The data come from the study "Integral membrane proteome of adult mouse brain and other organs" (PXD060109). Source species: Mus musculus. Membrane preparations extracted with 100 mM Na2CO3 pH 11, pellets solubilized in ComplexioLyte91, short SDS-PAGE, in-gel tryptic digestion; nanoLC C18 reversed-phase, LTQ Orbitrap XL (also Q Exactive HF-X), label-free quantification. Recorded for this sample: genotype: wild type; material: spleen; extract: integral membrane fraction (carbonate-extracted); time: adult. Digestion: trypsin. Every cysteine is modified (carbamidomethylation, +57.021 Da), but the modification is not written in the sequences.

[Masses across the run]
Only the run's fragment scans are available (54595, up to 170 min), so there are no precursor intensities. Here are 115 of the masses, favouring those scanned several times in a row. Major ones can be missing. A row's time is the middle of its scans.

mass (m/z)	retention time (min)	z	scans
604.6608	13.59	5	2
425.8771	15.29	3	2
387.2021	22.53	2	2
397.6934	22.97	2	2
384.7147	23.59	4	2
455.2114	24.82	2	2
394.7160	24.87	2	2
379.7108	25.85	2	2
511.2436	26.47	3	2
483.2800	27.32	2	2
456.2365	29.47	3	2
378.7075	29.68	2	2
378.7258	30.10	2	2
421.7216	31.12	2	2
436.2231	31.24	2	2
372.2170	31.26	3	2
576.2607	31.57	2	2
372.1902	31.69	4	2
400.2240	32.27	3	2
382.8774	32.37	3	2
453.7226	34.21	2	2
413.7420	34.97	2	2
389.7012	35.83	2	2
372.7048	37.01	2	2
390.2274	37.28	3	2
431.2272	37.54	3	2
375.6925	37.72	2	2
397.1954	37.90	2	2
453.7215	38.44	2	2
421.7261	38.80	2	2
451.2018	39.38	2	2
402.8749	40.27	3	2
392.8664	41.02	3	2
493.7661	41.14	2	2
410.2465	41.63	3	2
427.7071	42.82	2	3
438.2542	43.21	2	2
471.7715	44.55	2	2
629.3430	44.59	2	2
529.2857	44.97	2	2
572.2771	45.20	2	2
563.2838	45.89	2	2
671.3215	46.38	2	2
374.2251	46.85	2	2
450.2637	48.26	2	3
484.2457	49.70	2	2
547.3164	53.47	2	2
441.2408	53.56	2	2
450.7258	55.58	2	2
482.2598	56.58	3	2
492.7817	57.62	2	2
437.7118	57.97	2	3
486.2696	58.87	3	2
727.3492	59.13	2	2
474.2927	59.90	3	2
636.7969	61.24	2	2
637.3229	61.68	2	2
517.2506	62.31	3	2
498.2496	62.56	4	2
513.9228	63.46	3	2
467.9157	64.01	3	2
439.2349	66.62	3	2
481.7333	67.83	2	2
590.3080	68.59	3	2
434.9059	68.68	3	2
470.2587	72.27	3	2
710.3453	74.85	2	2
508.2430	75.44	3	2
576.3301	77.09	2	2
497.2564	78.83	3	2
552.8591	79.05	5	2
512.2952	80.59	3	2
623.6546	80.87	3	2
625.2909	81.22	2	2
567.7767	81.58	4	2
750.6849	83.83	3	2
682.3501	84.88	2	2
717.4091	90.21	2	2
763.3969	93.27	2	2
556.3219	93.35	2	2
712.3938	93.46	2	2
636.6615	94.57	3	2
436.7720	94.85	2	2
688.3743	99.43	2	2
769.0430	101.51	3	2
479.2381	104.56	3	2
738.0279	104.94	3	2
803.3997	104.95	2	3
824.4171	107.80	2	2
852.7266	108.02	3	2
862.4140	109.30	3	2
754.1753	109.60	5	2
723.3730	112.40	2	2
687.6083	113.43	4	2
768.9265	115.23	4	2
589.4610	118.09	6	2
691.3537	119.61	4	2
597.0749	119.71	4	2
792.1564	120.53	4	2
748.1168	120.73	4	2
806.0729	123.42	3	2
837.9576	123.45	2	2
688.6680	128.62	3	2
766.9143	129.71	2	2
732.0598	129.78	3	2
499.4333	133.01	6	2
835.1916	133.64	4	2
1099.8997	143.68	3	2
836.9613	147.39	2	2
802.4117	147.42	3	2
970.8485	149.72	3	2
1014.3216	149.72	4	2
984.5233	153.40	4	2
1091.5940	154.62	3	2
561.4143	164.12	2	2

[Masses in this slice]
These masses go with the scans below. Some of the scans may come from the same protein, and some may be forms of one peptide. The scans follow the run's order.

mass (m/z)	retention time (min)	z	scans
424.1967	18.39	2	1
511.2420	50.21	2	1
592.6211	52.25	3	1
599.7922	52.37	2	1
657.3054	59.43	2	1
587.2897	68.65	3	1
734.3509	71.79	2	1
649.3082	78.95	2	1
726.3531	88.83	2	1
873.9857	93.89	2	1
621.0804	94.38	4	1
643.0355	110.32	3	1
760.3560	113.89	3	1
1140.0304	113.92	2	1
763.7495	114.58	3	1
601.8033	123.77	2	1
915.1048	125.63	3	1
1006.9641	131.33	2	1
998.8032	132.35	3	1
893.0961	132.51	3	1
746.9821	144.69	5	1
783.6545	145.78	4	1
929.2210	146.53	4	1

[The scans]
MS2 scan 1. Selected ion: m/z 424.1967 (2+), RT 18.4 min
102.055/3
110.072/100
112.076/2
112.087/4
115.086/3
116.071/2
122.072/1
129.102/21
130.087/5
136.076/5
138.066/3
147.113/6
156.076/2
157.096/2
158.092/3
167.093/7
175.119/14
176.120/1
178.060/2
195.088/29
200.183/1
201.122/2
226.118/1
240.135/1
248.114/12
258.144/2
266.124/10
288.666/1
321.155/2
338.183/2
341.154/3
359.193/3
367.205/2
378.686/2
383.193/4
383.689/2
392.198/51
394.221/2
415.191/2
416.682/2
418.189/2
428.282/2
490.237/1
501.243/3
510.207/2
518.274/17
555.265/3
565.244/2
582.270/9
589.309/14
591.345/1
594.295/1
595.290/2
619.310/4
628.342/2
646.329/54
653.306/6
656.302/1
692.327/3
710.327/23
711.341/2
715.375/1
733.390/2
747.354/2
Peaks accounted for:
110.072  imm H
646.329  y6-CH4SO
392.198  prec-CH4SO(2+)
195.088  b2
710.327  y6
518.274  y4-CH4SO
175.119  y1
589.309  y5-CH4SO
248.114  b3-H2O
266.124  b3
582.270  y4
167.093  a2
653.306  y5
136.076  imm Y
112.087  imm R-NH3
158.092  y1-NH3
321.155  y2-NH3
338.183  y2
415.191  prec-H2O(2+)
565.244  y4-NH3
510.207  b5
176.120  y1 13C
226.118  GAP internal
Ranking:
1) HGAPM[Oxidation]YR (99%)
Source protein: Adenosine 3'-phospho 5'-phosphosulfate transporter 1 (Slc35b2, Q91ZN5)

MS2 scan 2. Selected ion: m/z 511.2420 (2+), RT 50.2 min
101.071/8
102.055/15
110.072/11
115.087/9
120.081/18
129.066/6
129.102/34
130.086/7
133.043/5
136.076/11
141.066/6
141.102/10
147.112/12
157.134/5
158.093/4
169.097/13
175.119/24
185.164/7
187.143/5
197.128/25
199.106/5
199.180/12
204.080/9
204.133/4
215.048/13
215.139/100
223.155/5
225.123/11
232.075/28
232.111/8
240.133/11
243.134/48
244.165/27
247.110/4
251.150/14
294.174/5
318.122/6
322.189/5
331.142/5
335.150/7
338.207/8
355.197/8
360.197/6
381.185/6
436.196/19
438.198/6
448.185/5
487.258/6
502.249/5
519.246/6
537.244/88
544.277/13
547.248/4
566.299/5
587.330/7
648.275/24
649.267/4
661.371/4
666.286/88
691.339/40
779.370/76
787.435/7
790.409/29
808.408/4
Peaks accounted for:
691.339  y6
129.102  y1-H2O
790.409  y7
232.075  b2
244.165  y2
120.081  imm F
102.055  imm E
544.277  y5
147.112  y1
204.080  a2
355.197  y3-H2O
130.086  y1-NH3
133.043  imm C(cam)
448.185  FGNE internal
331.142  b3
Ranking:
1) ACVFGNEPK (99%)
Source protein: Adenosine 3'-phospho 5'-phosphosulfate transporter 1 (Slc35b2, Q91ZN5)
Probably co-isolated: ELLETTCR (2+, m/z 511.25): y1 175.119, b2 243.134, y2 335.150, y3 436.196, y4 537.244, y5 666.286, y6 779.370

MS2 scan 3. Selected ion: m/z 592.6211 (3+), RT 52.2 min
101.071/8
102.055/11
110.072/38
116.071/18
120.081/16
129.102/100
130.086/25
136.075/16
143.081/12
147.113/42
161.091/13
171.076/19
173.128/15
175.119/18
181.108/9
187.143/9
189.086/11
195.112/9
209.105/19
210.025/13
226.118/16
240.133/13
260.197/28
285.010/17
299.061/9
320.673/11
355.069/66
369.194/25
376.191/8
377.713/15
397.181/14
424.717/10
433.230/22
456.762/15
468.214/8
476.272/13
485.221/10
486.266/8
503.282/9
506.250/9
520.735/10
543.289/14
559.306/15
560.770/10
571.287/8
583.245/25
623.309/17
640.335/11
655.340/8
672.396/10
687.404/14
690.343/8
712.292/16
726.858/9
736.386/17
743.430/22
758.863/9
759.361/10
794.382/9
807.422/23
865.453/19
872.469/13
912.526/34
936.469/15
Peaks accounted for:
129.102  y1-H2O
147.113  y1
110.072  imm H
260.197  y2
130.086  y1-NH3
583.245  b6
807.422  y7
743.430  y7-CH4SO
171.076  b2-H2O
623.309  y5
736.386  y6
712.292  b7
559.306  y5-CH4SO
936.469  y8
397.181  b4
476.272  y4
161.091  a2
872.469  y8-CH4SO
102.055  imm E
189.086  b2
759.361  y13(2+) 13C
672.396  y6-CH4SO
485.221  b9(2+)
520.735  b10(2+)
506.250  y13(3+)
794.382  y14(2+)
758.863  y13(2+)
468.214  b5
690.343  y12(2+)
571.287  prec-CH4SO(3+)
Ranking:
1) STAHADEKEALM[Oxidation]SELK (99%)
Source protein: Macrophage colony-stimulating factor 1 receptor (Csf1r, P09581)

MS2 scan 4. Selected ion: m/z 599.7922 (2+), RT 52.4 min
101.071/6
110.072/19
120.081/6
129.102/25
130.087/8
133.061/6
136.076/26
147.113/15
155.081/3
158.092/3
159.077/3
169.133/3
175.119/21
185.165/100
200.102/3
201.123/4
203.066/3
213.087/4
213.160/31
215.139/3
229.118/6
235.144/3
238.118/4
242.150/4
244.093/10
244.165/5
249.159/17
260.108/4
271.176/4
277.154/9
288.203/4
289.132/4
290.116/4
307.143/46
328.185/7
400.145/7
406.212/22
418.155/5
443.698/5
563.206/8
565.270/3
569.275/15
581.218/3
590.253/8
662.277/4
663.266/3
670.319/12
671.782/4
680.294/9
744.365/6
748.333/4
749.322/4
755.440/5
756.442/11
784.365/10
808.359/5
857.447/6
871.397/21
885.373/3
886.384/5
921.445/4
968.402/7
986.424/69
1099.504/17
Peaks accounted for:
185.165  a2
986.424  y8
307.143  y2
213.160  b2
136.076  imm Y
129.102  y1-H2O
406.212  y3
871.397  y7
1099.504  y9
147.113  y1
569.275  y4
670.319  y5
784.365  y6
130.087  y1-NH3
328.185  b3
229.118  LD internal
418.155  DSNT internal
289.132  y2-H2O
290.116  y2-NH3
201.123  LD-CO internal
260.108  VC internal
203.066  DS internal
Ranking:
1) VLDSNTYVCK (99%)
Source protein: Macrophage colony-stimulating factor 1 receptor (Csf1r, P09581)

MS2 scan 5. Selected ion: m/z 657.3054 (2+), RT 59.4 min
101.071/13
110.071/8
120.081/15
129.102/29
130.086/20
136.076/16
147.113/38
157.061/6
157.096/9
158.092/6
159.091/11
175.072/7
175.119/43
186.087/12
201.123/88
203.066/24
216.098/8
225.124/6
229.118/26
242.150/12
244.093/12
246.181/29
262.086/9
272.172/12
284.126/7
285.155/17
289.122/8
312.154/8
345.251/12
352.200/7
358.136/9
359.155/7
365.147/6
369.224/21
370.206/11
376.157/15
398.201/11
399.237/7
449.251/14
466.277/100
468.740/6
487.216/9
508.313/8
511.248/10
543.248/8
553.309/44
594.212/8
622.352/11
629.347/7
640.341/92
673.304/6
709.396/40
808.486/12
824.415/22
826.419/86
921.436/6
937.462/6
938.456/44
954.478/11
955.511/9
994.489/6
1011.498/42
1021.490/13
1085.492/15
Peaks accounted for:
201.123  a2
938.456  y8
147.113  y1
129.102  y1-H2O
246.181  y2
229.118  b2
824.415  y7
130.086  y1-NH3
136.076  imm Y
1085.492  y9
376.157  b3
1021.490  y9-CH4SO
345.251  y3
622.352  y5
511.248  y9-CH4SO(2+)
508.313  y4
543.248  y9(2+)
312.154  b3-CH4SO
921.436  y8-NH3
365.147  SNY internal
Ranking:
1) DIM[Oxidation]NDSNYVVK (99%)
Source protein: Macrophage colony-stimulating factor 1 receptor (Csf1r, P09581)
Probably co-isolated: SDVGQWSSPPPR (2+, m/z 656.82): y1 175.119, b2 203.066, y2 272.172, b4 359.155, y3 369.224, y4 466.277, b5 487.216, y5 553.309, y6 640.341, y7 826.419, y8 954.478, y9 1011.498

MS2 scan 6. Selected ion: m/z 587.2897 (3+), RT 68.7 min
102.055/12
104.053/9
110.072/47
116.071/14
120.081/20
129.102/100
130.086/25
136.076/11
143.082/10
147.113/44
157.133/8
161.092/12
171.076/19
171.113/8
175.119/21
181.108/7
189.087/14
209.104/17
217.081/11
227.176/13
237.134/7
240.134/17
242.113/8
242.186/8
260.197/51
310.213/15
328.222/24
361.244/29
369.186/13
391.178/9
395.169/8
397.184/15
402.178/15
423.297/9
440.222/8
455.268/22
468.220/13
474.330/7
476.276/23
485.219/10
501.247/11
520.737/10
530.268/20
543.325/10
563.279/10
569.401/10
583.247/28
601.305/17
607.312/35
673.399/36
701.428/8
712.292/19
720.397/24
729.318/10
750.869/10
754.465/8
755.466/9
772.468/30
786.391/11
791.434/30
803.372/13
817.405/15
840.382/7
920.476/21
Compared with scan 3, the neutral mass is about 15.99 Da lighter. The peaks in common include scan 3's b5, b6, b7, b9(2+), b10(2+), y1, y2 and y4. Moved by the same mass, divided by the ion's charge: scan 3's y5 to 607.312, y6 to 720.397, y7 to 791.434, y8 to 920.476, y13(2+) to 750.869.
Peaks accounted for:
129.102  y1-H2O
260.197  y2
110.072  imm H
147.113  y1
607.312  y5
791.434  y7
583.247  b6
130.086  y1-NH3
720.397  y6
476.276  y4
920.476  y8
171.076  b2-H2O
712.292  b7
209.104  AH internal
397.184  b4
189.087  b2
369.186  a4
468.220  b5
102.055  imm E
161.092  a2
217.081  SE internal
786.391  y14(2+)
485.219  b9(2+)
520.737  b10(2+)
750.869  y13(2+)
104.053  imm M
242.186  y2-H2O
395.169  AHAD internal
242.113  b3-H2O
840.382  b8
181.108  AH-CO internal
Ranking:
1) STAHADEKEALMSELK (99%)
Source protein: Macrophage colony-stimulating factor 1 receptor (Csf1r, P09581)

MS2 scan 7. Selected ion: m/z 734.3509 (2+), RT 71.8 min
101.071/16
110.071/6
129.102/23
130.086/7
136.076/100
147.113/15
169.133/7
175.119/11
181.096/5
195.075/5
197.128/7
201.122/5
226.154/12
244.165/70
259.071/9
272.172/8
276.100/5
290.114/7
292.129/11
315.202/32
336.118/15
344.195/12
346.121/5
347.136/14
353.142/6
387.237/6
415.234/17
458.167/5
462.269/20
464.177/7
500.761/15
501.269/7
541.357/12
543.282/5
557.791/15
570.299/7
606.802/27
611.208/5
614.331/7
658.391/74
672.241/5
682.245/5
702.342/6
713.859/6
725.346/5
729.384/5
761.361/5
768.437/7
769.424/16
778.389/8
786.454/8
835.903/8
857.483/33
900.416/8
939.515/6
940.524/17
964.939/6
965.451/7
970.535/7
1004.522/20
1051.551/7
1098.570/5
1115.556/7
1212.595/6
Peaks accounted for:
136.076  imm Y
658.391  y6
244.165  y2
857.483  y8
315.202  y3
129.102  y1-H2O
1004.522  y9
462.269  y4
415.234  PVFA internal
940.524  y9-CH4SO
769.424  y7-NH3
101.071  imm Q
147.113  y1
336.118  b3
347.136  QM[Oxidation]A internal
226.154  y2-H2O
344.195  PVF internal
292.129  YQ internal
786.454  y7
197.128  PV internal
1115.556  y10-NH3
169.133  PV-CO internal
464.177  b4
130.086  y1-NH3
276.100  QM[Oxidation] internal
725.346  prec-H2O(2+)
611.208  b5
682.245  b6
Ranking:
1) DGYQM[Oxidation]AQPVFAPK (99%)
Source protein: Macrophage colony-stimulating factor 1 receptor (Csf1r, P09581)

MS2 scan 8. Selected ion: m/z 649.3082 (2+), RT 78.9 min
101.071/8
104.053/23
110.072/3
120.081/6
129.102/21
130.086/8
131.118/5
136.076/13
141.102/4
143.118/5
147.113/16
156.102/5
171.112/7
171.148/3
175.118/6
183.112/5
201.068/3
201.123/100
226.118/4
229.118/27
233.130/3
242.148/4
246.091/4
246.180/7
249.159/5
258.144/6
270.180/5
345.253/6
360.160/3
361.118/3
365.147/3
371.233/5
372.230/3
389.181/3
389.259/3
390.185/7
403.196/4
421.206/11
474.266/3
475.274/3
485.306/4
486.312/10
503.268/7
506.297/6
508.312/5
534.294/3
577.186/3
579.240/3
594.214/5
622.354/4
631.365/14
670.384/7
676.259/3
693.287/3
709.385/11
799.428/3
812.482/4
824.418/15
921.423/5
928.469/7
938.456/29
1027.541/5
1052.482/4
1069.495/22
Compared with scan 5, the neutral mass is about 15.99 Da lighter. The peaks in common include scan 5's b2, y1, y2, y3, y4, y5, y7 and y8. Shifted by that mass: scan 5's b3 to 360.160, y9 to 1069.495.
Peaks accounted for:
201.123  a2
938.456  y8
229.118  b2
104.053  imm M
1069.495  y9
129.102  y1-H2O
147.113  y1
824.418  y7
136.076  imm Y
709.385  y6
130.086  y1-NH3
246.180  y2
345.253  y3
921.423  y8-NH3
508.312  y4
246.091  MN internal
622.354  y5
361.118  MND internal
365.147  SNY internal
676.259  b6
360.160  b3
Ranking:
1) DIMNDSNYVVK (99%)
Source protein: Macrophage colony-stimulating factor 1 receptor (Csf1r, P09581)

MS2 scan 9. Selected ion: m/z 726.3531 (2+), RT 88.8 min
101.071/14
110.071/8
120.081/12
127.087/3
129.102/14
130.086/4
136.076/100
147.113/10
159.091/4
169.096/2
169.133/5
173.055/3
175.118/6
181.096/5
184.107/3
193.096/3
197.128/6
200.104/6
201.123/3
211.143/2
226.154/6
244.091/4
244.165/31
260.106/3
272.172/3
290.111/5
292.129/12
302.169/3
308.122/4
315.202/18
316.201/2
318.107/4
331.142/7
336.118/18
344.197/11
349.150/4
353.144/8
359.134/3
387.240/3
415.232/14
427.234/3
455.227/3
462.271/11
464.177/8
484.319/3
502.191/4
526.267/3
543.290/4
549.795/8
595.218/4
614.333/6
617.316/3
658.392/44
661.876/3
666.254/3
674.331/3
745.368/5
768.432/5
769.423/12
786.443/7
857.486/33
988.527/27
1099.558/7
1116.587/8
Against scan 7, this peptide measures about 16.00 Da lighter. Shared peaks include scan 7's b4, y1, y2, y3, y4, y6, y7 and y8. Moved by the same mass: that scan's b5 to 595.218, b6 to 666.254, y9 to 988.527.
Peaks accounted for:
136.076  imm Y
658.392  y6
857.486  y8
244.165  y2
988.527  y9
315.202  y3
336.118  b3
129.102  y1-H2O
101.071  imm Q
415.232  PVFA internal
120.081  imm F
292.129  YQ internal
769.423  y7-NH3
462.271  y4
344.197  PVF internal
147.113  y1
464.177  b4
1116.587  y10
786.443  y7
331.142  QMA internal
1099.558  y10-NH3
200.104  AQ internal
226.154  y2-H2O
197.128  PV internal
169.133  PV-CO internal
130.086  y1-NH3
318.107  b3-H2O
595.218  b5
308.122  a3
349.150  GYQ internal
666.254  b6
260.106  QM internal
173.055  b2
169.096  AP internal
Ranking:
1) DGYQMAQPVFAPK (99%)
Source protein: Macrophage colony-stimulating factor 1 receptor (Csf1r, P09581)

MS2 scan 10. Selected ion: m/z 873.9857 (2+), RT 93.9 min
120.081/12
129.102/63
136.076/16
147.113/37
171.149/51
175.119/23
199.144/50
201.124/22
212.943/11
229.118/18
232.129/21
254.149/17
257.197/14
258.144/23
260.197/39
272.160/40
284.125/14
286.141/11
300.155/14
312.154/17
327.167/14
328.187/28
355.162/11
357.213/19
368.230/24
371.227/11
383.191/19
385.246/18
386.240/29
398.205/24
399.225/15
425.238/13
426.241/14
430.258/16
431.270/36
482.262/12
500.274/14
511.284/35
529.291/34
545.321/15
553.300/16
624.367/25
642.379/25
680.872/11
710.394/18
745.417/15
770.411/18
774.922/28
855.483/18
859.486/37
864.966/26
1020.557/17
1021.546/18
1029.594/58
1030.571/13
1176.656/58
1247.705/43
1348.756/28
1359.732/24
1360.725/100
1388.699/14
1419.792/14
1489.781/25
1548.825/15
Peaks accounted for:
129.102  y1-H2O
1029.594  y10
1176.656  y11
171.149  a2
199.144  b2
1247.705  y12
260.197  y2
859.486  y8
147.113  y1
328.187  b3
1348.756  y13
774.922  y15(2+)
864.966  prec-H2O(2+)
710.394  y14(2+)
553.300  b6-H2O
399.225  b4
1548.825  y15
545.321  y5
1419.792  y14
500.274  b5
300.155  VEA internal
1388.699  b14
120.081  imm F
482.262  b5-H2O
371.227  a4
286.141  DAV internal
Ranking:
1) VVEATAFGLGKEDAVLK (99%)
Source protein: Macrophage colony-stimulating factor 1 receptor (Csf1r, P09581)

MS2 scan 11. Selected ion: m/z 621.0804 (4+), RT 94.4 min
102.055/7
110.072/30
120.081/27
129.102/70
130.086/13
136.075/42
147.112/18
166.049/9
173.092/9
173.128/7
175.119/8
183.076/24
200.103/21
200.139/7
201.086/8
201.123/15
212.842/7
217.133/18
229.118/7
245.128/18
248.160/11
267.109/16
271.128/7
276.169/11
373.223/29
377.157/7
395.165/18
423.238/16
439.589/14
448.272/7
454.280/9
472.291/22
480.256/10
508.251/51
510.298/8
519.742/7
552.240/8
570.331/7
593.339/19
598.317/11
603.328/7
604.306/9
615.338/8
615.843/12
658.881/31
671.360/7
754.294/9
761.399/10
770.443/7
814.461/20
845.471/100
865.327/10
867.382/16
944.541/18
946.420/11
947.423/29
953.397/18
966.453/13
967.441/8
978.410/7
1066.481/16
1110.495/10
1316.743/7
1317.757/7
Peaks accounted for:
845.471  y8
129.102  y1-H2O
658.881  y12(2+)
110.072  imm H
373.223  PFK internal
120.081  imm F
183.076  b2-NH3
472.291  VPFK internal
200.103  b2
944.541  y9
147.112  y1
953.397  b9
423.238  y8(2+)
1066.481  b10
439.589  y12(3+)
130.086  y1-NH3
248.160  y2
598.317  PGKDTV internal
761.399  y21(3+)
448.272  y4
1317.757  y12 13C
1316.743  y12
102.055  imm E
Ranking:
1) AQDEGHLSDIVPFKVPGKDTVTK (90%)
Source protein: Trifunctional enzyme subunit beta, mitochondrial (Hadhb, Q99JY0)

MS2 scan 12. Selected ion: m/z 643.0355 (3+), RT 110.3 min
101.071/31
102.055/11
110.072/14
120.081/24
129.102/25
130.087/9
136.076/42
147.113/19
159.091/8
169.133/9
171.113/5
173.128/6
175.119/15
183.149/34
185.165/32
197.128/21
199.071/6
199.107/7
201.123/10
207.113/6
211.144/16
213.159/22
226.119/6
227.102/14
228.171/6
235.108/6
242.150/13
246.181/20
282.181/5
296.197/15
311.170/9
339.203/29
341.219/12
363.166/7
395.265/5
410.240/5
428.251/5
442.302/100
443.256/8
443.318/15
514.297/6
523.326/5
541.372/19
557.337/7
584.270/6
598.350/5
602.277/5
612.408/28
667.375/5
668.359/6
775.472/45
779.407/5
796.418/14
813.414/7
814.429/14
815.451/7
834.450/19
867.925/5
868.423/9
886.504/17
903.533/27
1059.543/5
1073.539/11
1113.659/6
Peaks accounted for:
442.302  y4
775.472  y7
136.076  imm Y
183.149  PI-CO internal
185.165  a2
101.071  imm Q
339.203  PIQ internal
612.408  y6
903.533  y8
129.102  y1-H2O
213.159  b2
197.128  VP internal
246.181  y2
147.113  y1
541.372  y5
886.504  y8-NH3
211.144  PI internal
296.197  VPV internal
796.418  b8-H2O
814.429  b8
227.102  EP internal
242.150  LQ internal
341.219  b3
102.055  imm E
201.123  SL internal
130.087  y1-NH3
169.133  VP-CO internal
199.107  EP-CO internal
363.166  QYA internal
557.337  y10(2+)
228.171  y2-H2O
668.359  b7-NH3
1113.659  y10
173.128  y3(2+)
207.113  YA-CO internal
235.108  YA internal
171.113  LG internal
598.350  b6
667.375  b7-H2O
428.251  b4
395.265  VPVV internal
410.240  b4-H2O
523.326  b5-H2O
Ranking:
1) VLQSLGSEPIQYAVPVVK (99%)
Source protein: Unconventional myosin-Ic (Myo1c, Q9WTI7)

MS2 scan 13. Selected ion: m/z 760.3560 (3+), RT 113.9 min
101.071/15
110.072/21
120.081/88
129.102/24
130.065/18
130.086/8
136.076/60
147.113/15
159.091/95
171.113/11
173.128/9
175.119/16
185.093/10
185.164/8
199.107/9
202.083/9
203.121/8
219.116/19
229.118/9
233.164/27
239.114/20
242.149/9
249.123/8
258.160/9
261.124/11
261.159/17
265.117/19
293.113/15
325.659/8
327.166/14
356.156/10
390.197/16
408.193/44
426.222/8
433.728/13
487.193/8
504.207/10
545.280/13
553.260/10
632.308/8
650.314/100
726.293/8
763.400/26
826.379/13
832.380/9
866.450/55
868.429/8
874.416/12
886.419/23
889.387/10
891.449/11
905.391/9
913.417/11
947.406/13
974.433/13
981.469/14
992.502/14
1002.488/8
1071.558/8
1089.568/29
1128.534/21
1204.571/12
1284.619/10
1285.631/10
Peaks accounted for:
650.314  y5
120.081  imm F
136.076  imm Y
1089.568  y9
763.400  y6
129.102  y1-H2O
265.117  a2
390.197  y3
147.113  y1
293.113  b2
101.071  imm Q
992.502  y8
327.166  PTQ internal
545.280  y9(2+)
874.416  y7-NH3
1204.571  y10
891.449  y7
553.260  y4
504.207  PYNE internal
1071.558  y9-H2O
325.659  y5(2+)
130.086  y1-NH3
632.308  y5-H2O
Ranking:
1) YEGNSYTFIDPTQLPYNEK (99%)
Source protein: Macrophage colony-stimulating factor 1 receptor (Csf1r, P09581)

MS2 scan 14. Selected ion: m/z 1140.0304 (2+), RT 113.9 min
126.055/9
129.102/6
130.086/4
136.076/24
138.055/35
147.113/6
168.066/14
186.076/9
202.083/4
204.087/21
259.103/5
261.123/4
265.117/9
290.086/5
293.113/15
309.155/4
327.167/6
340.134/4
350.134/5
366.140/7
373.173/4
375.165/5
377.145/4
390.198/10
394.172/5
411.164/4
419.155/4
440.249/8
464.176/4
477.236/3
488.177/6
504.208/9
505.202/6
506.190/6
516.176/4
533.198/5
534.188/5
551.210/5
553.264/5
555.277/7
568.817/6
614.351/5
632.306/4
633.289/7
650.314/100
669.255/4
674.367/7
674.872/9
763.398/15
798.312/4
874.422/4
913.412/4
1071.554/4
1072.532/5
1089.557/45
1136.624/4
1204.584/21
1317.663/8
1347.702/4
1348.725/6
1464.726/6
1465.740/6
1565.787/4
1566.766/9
Same neutral mass as scan 13, at another charge and at about the same time. The peaks in common include scan 13's b2, y1, y3, y4, y5, y6, y9 and y10.
Peaks accounted for:
650.314  y5
1089.557  y9
136.076  imm Y
1204.584  y10
763.398  y6
293.113  b2
390.198  y3
504.208  PYNE internal
265.117  a2
1317.663  y11
440.249  PTQL internal
633.289  y5-NH3
1465.740  y12 13C
1464.726  y12
129.102  y1-H2O
147.113  y1
327.167  PTQ internal
350.134  b3
533.198  b5-H2O
375.165  PYN internal
1072.532  y9-NH3
259.103  GNS internal
534.188  b5-NH3
551.210  b5
553.264  y4
1565.787  y13
1071.554  y9-H2O
464.176  b4
373.173  y3-NH3
632.306  y5-H2O
309.155  PTQ-H2O internal
202.083  NS internal
874.422  y7-NH3
261.123  PY internal
130.086  y1-NH3
477.236  TFID internal
Ranking:
1) YEGNSYTFIDPTQLPYNEK (99%)
Source protein: Macrophage colony-stimulating factor 1 receptor (Csf1r, P09581)

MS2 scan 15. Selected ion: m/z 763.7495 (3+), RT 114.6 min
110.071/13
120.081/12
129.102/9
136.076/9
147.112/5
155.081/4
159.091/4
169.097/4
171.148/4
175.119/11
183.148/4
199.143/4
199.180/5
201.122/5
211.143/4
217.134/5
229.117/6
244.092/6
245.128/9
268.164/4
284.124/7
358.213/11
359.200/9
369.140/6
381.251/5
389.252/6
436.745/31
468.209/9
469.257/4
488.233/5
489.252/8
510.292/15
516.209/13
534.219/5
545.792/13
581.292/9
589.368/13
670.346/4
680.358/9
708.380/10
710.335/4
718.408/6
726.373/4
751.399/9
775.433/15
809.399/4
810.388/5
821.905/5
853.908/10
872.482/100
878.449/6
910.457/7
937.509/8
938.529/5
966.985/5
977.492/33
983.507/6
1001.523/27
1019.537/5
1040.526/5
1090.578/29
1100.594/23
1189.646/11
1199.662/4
Peaks accounted for:
872.482  y8
977.492  b10
436.745  y8(2+)
1090.578  b11
1001.523  y9
1100.594  y10
775.433  y7
510.292  b5
589.368  y5
175.119  y1
1189.646  b12
581.292  PSGPEL internal
468.209  PSGPE internal
751.399  b8
284.124  GPE internal
718.408  y6
229.117  VE internal
389.252  y3
983.507  y9-H2O
201.122  TV internal
381.251  b4
268.164  b3
169.097  b2
155.081  GP internal
1199.662  y11
199.143  VV internal
171.148  VV-CO internal
Ranking:
1) APVIEPSGPELVVEPGETVTLR (99%)
Source protein: Macrophage colony-stimulating factor 1 receptor (Csf1r, P09581)

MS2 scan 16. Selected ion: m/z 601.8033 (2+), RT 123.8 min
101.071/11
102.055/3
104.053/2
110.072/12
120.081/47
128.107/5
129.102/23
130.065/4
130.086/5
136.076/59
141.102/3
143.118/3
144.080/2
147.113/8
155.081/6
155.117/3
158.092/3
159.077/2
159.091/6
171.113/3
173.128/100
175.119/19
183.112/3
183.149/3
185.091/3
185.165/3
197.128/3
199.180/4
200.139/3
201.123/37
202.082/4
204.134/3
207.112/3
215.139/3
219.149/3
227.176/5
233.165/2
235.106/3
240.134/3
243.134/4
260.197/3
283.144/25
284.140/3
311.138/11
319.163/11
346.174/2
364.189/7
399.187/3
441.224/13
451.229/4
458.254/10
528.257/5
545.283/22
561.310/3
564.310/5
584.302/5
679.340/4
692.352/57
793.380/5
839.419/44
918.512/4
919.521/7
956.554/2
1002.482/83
Peaks accounted for:
173.128  a2
1002.482  y7
136.076  imm Y
692.352  y5
120.081  imm F
839.419  y6
201.123  b2
283.144  YF-CO internal
545.283  y4
175.119  y1
441.224  y3-NH3
311.138  YF internal
458.254  y3
364.189  b3
159.091  imm W
528.257  y4-NH3
284.140  PW internal
158.092  y1-NH3
185.091  SP internal
207.112  FS-CO internal
183.112  b2-H2O
235.106  FS internal
346.174  b3-H2O
Ranking:
1) TVYFFSPWR (99%)
Source protein: Macrophage colony-stimulating factor 1 receptor (Csf1r, P09581)

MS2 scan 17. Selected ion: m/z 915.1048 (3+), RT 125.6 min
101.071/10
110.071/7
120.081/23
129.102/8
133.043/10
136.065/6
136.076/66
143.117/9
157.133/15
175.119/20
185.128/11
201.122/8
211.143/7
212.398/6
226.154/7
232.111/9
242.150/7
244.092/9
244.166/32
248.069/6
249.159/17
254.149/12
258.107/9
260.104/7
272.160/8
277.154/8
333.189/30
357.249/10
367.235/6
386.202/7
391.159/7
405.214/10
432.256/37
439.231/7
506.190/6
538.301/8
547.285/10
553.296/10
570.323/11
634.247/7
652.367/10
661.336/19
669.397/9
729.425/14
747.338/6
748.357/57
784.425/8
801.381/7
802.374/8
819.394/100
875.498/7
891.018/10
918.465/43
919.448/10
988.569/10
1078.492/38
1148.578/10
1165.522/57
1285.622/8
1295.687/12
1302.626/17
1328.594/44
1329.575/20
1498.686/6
Peaks accounted for:
819.394  y8
136.076  imm Y
748.357  y7
1165.522  y11
1328.594  y12
918.465  y9
1078.492  y10
432.256  y4
244.166  a3
333.189  y3
120.081  imm F
175.119  y1
661.336  y6
1302.626  b13
249.159  IY-CO internal
157.133  a2
254.149  b3-H2O
570.323  b6
185.128  b2
101.071  imm Q
553.296  b6-NH3
652.367  b7-NH3
133.043  imm C(cam)
405.214  AGIY internal
547.285  y5
244.092  QD internal
669.397  b7
232.111  CV-CO internal
802.374  y8-NH3
272.160  b3
201.122  LS internal
784.425  b8
277.154  IY internal
1285.622  b13-NH3
386.202  SLNA internal
260.104  CV internal
801.381  y8-H2O
391.159  DFQ internal
242.150  AGI internal
506.190  DFQD internal
248.069  SC internal
367.235  b4-H2O
1498.686  y14
Ranking:
1) ALSLNAVDFQDAGIYSCVASNDVGTR (99%)
Source protein: Macrophage colony-stimulating factor 1 receptor (Csf1r, P09581)

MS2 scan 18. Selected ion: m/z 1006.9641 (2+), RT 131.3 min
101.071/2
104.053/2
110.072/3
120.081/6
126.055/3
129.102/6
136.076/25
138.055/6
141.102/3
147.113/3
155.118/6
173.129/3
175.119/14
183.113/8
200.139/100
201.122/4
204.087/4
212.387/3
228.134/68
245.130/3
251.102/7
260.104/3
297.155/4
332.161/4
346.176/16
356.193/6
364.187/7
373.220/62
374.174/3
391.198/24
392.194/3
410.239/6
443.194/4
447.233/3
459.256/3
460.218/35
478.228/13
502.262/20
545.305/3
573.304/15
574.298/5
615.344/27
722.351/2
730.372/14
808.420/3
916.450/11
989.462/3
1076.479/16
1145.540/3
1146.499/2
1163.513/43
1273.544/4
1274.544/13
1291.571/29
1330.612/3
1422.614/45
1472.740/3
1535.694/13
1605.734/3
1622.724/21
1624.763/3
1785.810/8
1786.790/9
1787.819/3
Peaks accounted for:
200.139  a2
228.134  b2
373.220  y3
1422.614  y11
1163.513  y9
460.218  b4-H2O
1291.571  y10
615.344  y5
136.076  imm Y
391.198  b3
1622.724  y13
502.262  y4
346.176  IYS-H2O internal
1076.479  y8
573.304  b5-H2O
730.372  y6
175.119  y1
478.228  b4
1535.694  y12
1274.544  y10-NH3
916.450  y7
183.113  SI-H2O internal
251.102  YS internal
364.187  IYS internal
356.193  y3-NH3
332.161  SIM internal
201.122  SI internal
260.104  MQ internal
374.174  b3-NH3
173.129  SI-CO internal
245.130  IM internal
101.071  imm Q
104.053  imm M
722.351  b6
Ranking:
1) NIYSIMQSCWDLEPTR (99%)
Source protein: Macrophage colony-stimulating factor 1 receptor (Csf1r, P09581)

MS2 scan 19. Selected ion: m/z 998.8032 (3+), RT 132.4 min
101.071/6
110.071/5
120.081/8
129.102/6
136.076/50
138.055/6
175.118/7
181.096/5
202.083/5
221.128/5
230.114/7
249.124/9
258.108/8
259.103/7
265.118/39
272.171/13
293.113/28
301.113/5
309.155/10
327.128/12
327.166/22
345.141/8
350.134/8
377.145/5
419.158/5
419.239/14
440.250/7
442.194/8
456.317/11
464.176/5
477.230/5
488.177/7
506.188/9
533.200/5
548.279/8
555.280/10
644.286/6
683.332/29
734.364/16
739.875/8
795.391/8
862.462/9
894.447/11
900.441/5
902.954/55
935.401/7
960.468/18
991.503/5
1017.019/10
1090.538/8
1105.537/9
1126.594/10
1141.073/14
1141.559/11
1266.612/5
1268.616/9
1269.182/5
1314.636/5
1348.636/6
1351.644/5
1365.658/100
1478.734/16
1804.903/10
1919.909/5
Against scan 14, the neutral mass is about 715.34 Da heavier. Recurring here: that scan's b2, b3 and b4. Shifted by that mass: scan 14's y1 to 862.462 (y6 here), y3 to 1105.537 (y8 here), y4 to 1268.616 (y9 here), y5 to 1365.658 (y10 here), y6 to 1478.734 (y11 here).
Peaks accounted for:
1365.658  y10
902.954  y14(2+)
136.076  imm Y
265.118  a2
683.332  y10(2+)
293.113  b2
327.166  PTQ internal
960.468  y15(2+)
1478.734  y11
734.364  y5
419.239  y3
1141.073  y18(2+)
272.171  y2
894.447  y14-NH3(2+)
309.155  PTQ-H2O internal
1017.019  y16(2+)
1804.903  y14
1105.537  y8
249.124  TF internal
862.462  y6
1268.616  y9
548.279  y4
120.081  imm F
442.194  DPTQ internal
795.391  y12-NH3(2+)
739.875  y11(2+)
1090.538  y17(2+)
350.134  b3
259.103  GNS internal
230.114  TQ internal
175.118  y1
440.250  PTQL internal
101.071  imm Q
1348.636  y10-NH3
221.128  TF-CO internal
533.200  b5-H2O
1314.636  y21-NH3(2+)
1919.909  y15
202.083  NS internal
991.503  y7
464.176  b4
1351.644  y22(2+)
301.113  EGN internal
477.230  TFID internal
Ranking:
1) YEGNSYTFIDPTQLPYNEKWEFPR (99%)
Source protein: Macrophage colony-stimulating factor 1 receptor (Csf1r, P09581)

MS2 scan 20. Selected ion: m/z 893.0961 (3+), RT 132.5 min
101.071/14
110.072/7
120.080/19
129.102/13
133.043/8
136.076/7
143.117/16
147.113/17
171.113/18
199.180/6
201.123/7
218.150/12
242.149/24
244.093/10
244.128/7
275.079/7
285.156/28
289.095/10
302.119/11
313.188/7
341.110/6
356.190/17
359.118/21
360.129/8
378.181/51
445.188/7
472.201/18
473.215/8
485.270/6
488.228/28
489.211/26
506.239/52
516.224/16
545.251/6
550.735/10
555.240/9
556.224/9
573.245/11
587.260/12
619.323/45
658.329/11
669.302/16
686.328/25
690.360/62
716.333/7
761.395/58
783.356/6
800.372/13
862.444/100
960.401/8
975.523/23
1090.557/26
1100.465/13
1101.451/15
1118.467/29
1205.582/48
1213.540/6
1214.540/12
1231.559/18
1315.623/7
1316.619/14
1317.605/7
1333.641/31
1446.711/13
Peaks accounted for:
862.444  y8
690.360  y6
761.395  y7
506.239  y4
378.181  y3
1205.582  y11
619.323  y5
1333.641  y12
1118.467  b11
285.156  b3
488.228  y4-H2O
1090.557  y10
489.211  y4-NH3
686.328  b7
242.149  LQ internal
975.523  y9
359.118  QDD internal
1231.559  b12
171.113  b2
472.201  LQDD internal
356.190  b4
147.113  y1
143.117  a2
516.224  b5
669.302  b7-NH3
1101.451  b11-NH3
1316.619  y12-NH3
101.071  imm Q
129.102  y1-H2O
800.372  b8
1100.465  b11-H2O
218.150  y2
573.245  b6
658.329  a7
244.093  QD internal
289.095  QC internal
960.401  b9
133.043  imm C(cam)
473.215  AIQC internal
313.188  AIQ internal
275.079  NC internal
201.123  y2-NH3
445.188  VNAC internal
1315.623  y12-H2O
244.128  TAA internal
545.251  a6
1213.540  b12-H2O
Ranking:
1) AVNACGINCSALLQDDITAAIQCAK (99%)
Source protein: Lysozyme C-2 (Lyz2, P08905)

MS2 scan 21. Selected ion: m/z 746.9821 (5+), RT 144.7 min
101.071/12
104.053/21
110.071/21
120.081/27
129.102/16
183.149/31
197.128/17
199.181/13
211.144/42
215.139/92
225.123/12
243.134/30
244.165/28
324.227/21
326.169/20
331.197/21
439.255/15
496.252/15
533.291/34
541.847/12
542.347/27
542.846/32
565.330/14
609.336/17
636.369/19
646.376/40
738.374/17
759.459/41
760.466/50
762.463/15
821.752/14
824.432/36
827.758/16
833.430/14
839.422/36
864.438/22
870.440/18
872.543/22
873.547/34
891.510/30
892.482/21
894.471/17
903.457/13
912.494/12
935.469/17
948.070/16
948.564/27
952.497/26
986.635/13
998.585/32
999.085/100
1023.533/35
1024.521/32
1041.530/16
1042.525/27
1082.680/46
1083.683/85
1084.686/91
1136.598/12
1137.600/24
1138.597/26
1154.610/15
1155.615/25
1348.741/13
Peaks accounted for:
824.432  y8
1023.533  y10
120.081  imm F
952.497  y9
864.438  y23(3+)
104.053  imm M
110.071  imm H
636.369  y6
870.440  b22(3+)
935.469  y9-NH3
129.102  y1-H2O
827.758  b21(3+)
565.330  y5
903.457  b23(3+)
101.071  a1
Ranking:
1) QDLDKEASRPLELWDLLHFSSQVAQGMAFLASK (90%)
Source protein: Macrophage colony-stimulating factor 1 receptor (Csf1r, P09581)
Probably co-isolated: ELTLMALHMIPLILLTTSPK (3+, m/z 745.77): b2 243.134, y2 244.165, y3 331.197, y5 533.291, y6 646.376, y7 759.459, y8 872.543, y10 1082.680

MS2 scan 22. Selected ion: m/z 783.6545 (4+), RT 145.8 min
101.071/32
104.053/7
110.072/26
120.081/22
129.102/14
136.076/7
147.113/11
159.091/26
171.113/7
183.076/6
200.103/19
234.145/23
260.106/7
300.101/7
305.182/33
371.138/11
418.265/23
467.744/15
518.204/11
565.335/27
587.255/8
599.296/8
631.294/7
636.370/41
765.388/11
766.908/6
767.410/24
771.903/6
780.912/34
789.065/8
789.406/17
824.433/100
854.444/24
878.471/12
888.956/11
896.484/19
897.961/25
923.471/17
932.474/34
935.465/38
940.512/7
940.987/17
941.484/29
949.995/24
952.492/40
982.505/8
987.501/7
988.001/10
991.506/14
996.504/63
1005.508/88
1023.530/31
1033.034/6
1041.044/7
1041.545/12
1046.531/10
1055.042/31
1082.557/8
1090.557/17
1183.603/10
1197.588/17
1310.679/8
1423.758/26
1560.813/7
Compared with scan 21, the neutral mass is about 599.29 Da lighter. The peaks in common include that scan's y5, y6, y8, y9 and y10.
Peaks accounted for:
824.433  y8
1005.508  b17(2+)
996.504  b17-H2O(2+)
636.370  y6
952.492  y9
935.465  y9-NH3
932.474  b16-H2O(2+)
780.912  b13(2+)
305.182  y3
101.071  imm Q
1023.530  y10
1055.042  b18(2+)
941.484  b16(2+)
565.335  y5
159.091  imm W
110.072  imm H
1423.758  b12
897.961  b15(2+)
767.410  y7
854.444  b14(2+)
234.145  y2
418.265  y4
120.081  imm F
200.103  AQ internal
896.484  b8
1090.557  b19(2+)
789.406  b21(3+) 13C
1197.588  b10
467.744  y9-H2O(2+)
129.102  y1-H2O
878.471  b8-H2O
147.113  y1
765.388  b7-H2O
888.956  b15-H2O(2+)
1046.531  b18-NH3(2+)
1310.679  b11
789.065  b21(3+)
599.296  b10(2+)
1082.557  b9
260.106  GMA internal
171.113  VA internal
1560.813  b13
104.053  imm M
183.076  b2-H2O
771.903  b13-H2O(2+)
Ranking:
1) EASRPLELWDLLHFSSQVAQGMAFLASK (99%)
Source protein: Macrophage colony-stimulating factor 1 receptor (Csf1r, P09581)

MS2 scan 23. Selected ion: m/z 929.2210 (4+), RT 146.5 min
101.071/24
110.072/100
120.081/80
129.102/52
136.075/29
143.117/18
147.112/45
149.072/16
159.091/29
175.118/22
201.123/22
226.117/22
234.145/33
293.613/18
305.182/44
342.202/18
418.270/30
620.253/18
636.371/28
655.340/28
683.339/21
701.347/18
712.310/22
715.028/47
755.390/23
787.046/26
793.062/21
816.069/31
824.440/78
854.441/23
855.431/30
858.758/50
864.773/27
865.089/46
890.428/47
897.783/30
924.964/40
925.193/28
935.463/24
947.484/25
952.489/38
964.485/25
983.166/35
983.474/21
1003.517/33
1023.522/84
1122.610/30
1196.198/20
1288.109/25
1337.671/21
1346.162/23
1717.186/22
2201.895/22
Against scan 21, this peptide measures about 17.02 Da lighter. Shared peaks include scan 21's y6, y8, y9 and y10. Shifted by that mass, divided by the ion's charge: scan 21's b22(3+) to 864.773, b23(3+) to 897.783.
Peaks accounted for:
110.072  imm H
1023.522  y10
120.081  imm F
824.440  y8
129.102  y1-H2O
890.428  b15(2+)
715.028  b18(3+)
147.112  y1
305.182  y3
924.964  prec-NH3(4+)
952.489  y9
983.166  b26(3+)
1003.517  b17(2+)
234.145  y2
1122.610  y11
418.270  y4
897.783  b23(3+)
159.091  imm W
636.371  y6
864.773  b22(3+)
1288.109  b22-NH3(2+)
101.071  imm Q
935.463  y9-NH3
1346.162  b23(2+)
201.123  y4-NH3(2+)
712.310  b6
1337.671  y13
793.062  b20(3+)
683.339  b12(2+)
342.202  DLL internal
Ranking:
1) [Gln->pyro-Glu]-QDLDKEASRPLELWDLLHFSSQVAQGMAFLASK (99%)
Source protein: Macrophage colony-stimulating factor 1 receptor (Csf1r, P09581)

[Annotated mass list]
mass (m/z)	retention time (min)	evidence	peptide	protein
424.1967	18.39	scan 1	HGAPM[Oxidation]YR	Slc35b2
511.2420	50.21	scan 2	ACVFGNEPK	Slc35b2
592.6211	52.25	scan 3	STAHADEKEALM[Oxidation]SELK	Csf1r
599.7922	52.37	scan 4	VLDSNTYVCK	Csf1r
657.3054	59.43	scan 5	DIM[Oxidation]NDSNYVVK	Csf1r
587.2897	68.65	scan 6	STAHADEKEALMSELK	Csf1r
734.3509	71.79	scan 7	DGYQM[Oxidation]AQPVFAPK	Csf1r
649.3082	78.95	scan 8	DIMNDSNYVVK	Csf1r
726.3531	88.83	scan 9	DGYQMAQPVFAPK	Csf1r
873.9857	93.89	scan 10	VVEATAFGLGKEDAVLK	Csf1r
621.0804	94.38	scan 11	AQDEGHLSDIVPFKVPGKDTVTK	Hadhb
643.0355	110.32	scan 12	VLQSLGSEPIQYAVPVVK	Myo1c
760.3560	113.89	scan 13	YEGNSYTFIDPTQLPYNEK	Csf1r
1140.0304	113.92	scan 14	YEGNSYTFIDPTQLPYNEK	Csf1r
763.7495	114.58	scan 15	APVIEPSGPELVVEPGETVTLR	Csf1r
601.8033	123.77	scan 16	TVYFFSPWR	Csf1r
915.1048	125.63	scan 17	ALSLNAVDFQDAGIYSCVASNDVGTR	Csf1r
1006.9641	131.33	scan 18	NIYSIMQSCWDLEPTR	Csf1r
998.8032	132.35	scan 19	YEGNSYTFIDPTQLPYNEKWEFPR	Csf1r
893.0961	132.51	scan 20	AVNACGINCSALLQDDITAAIQCAK	Lyz2
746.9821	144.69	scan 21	QDLDKEASRPLELWDLLHFSSQVAQGMAFLASK	Csf1r
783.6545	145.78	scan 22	EASRPLELWDLLHFSSQVAQGMAFLASK	Csf1r
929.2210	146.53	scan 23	[Gln->pyro-Glu]-QDLDKEASRPLELWDLLHFSSQVAQGMAFLASK	Csf1r

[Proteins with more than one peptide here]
- Scans 1 and 2: 2 peptides of Adenosine 3'-phospho 5'-phosphosulfate transporter 1 (Slc35b2, Q91ZN5). These scans cover residues 79-87 and 179-185 of its 431 residues.
- Scans 3, 4, 5, 6, 7, 8, 9, 10, 13, 14, 15, 16, 17, 18, 19, 21, 22 and 23: 13 peptides of Macrophage colony-stimulating factor 1 receptor (Csf1r, P09581). These scans cover residues 20-41, 152-160, 169-178, 262-287, 554-577, 594-610, 618-633, 738-770, 800-810 and 869-897 of its 977 residues.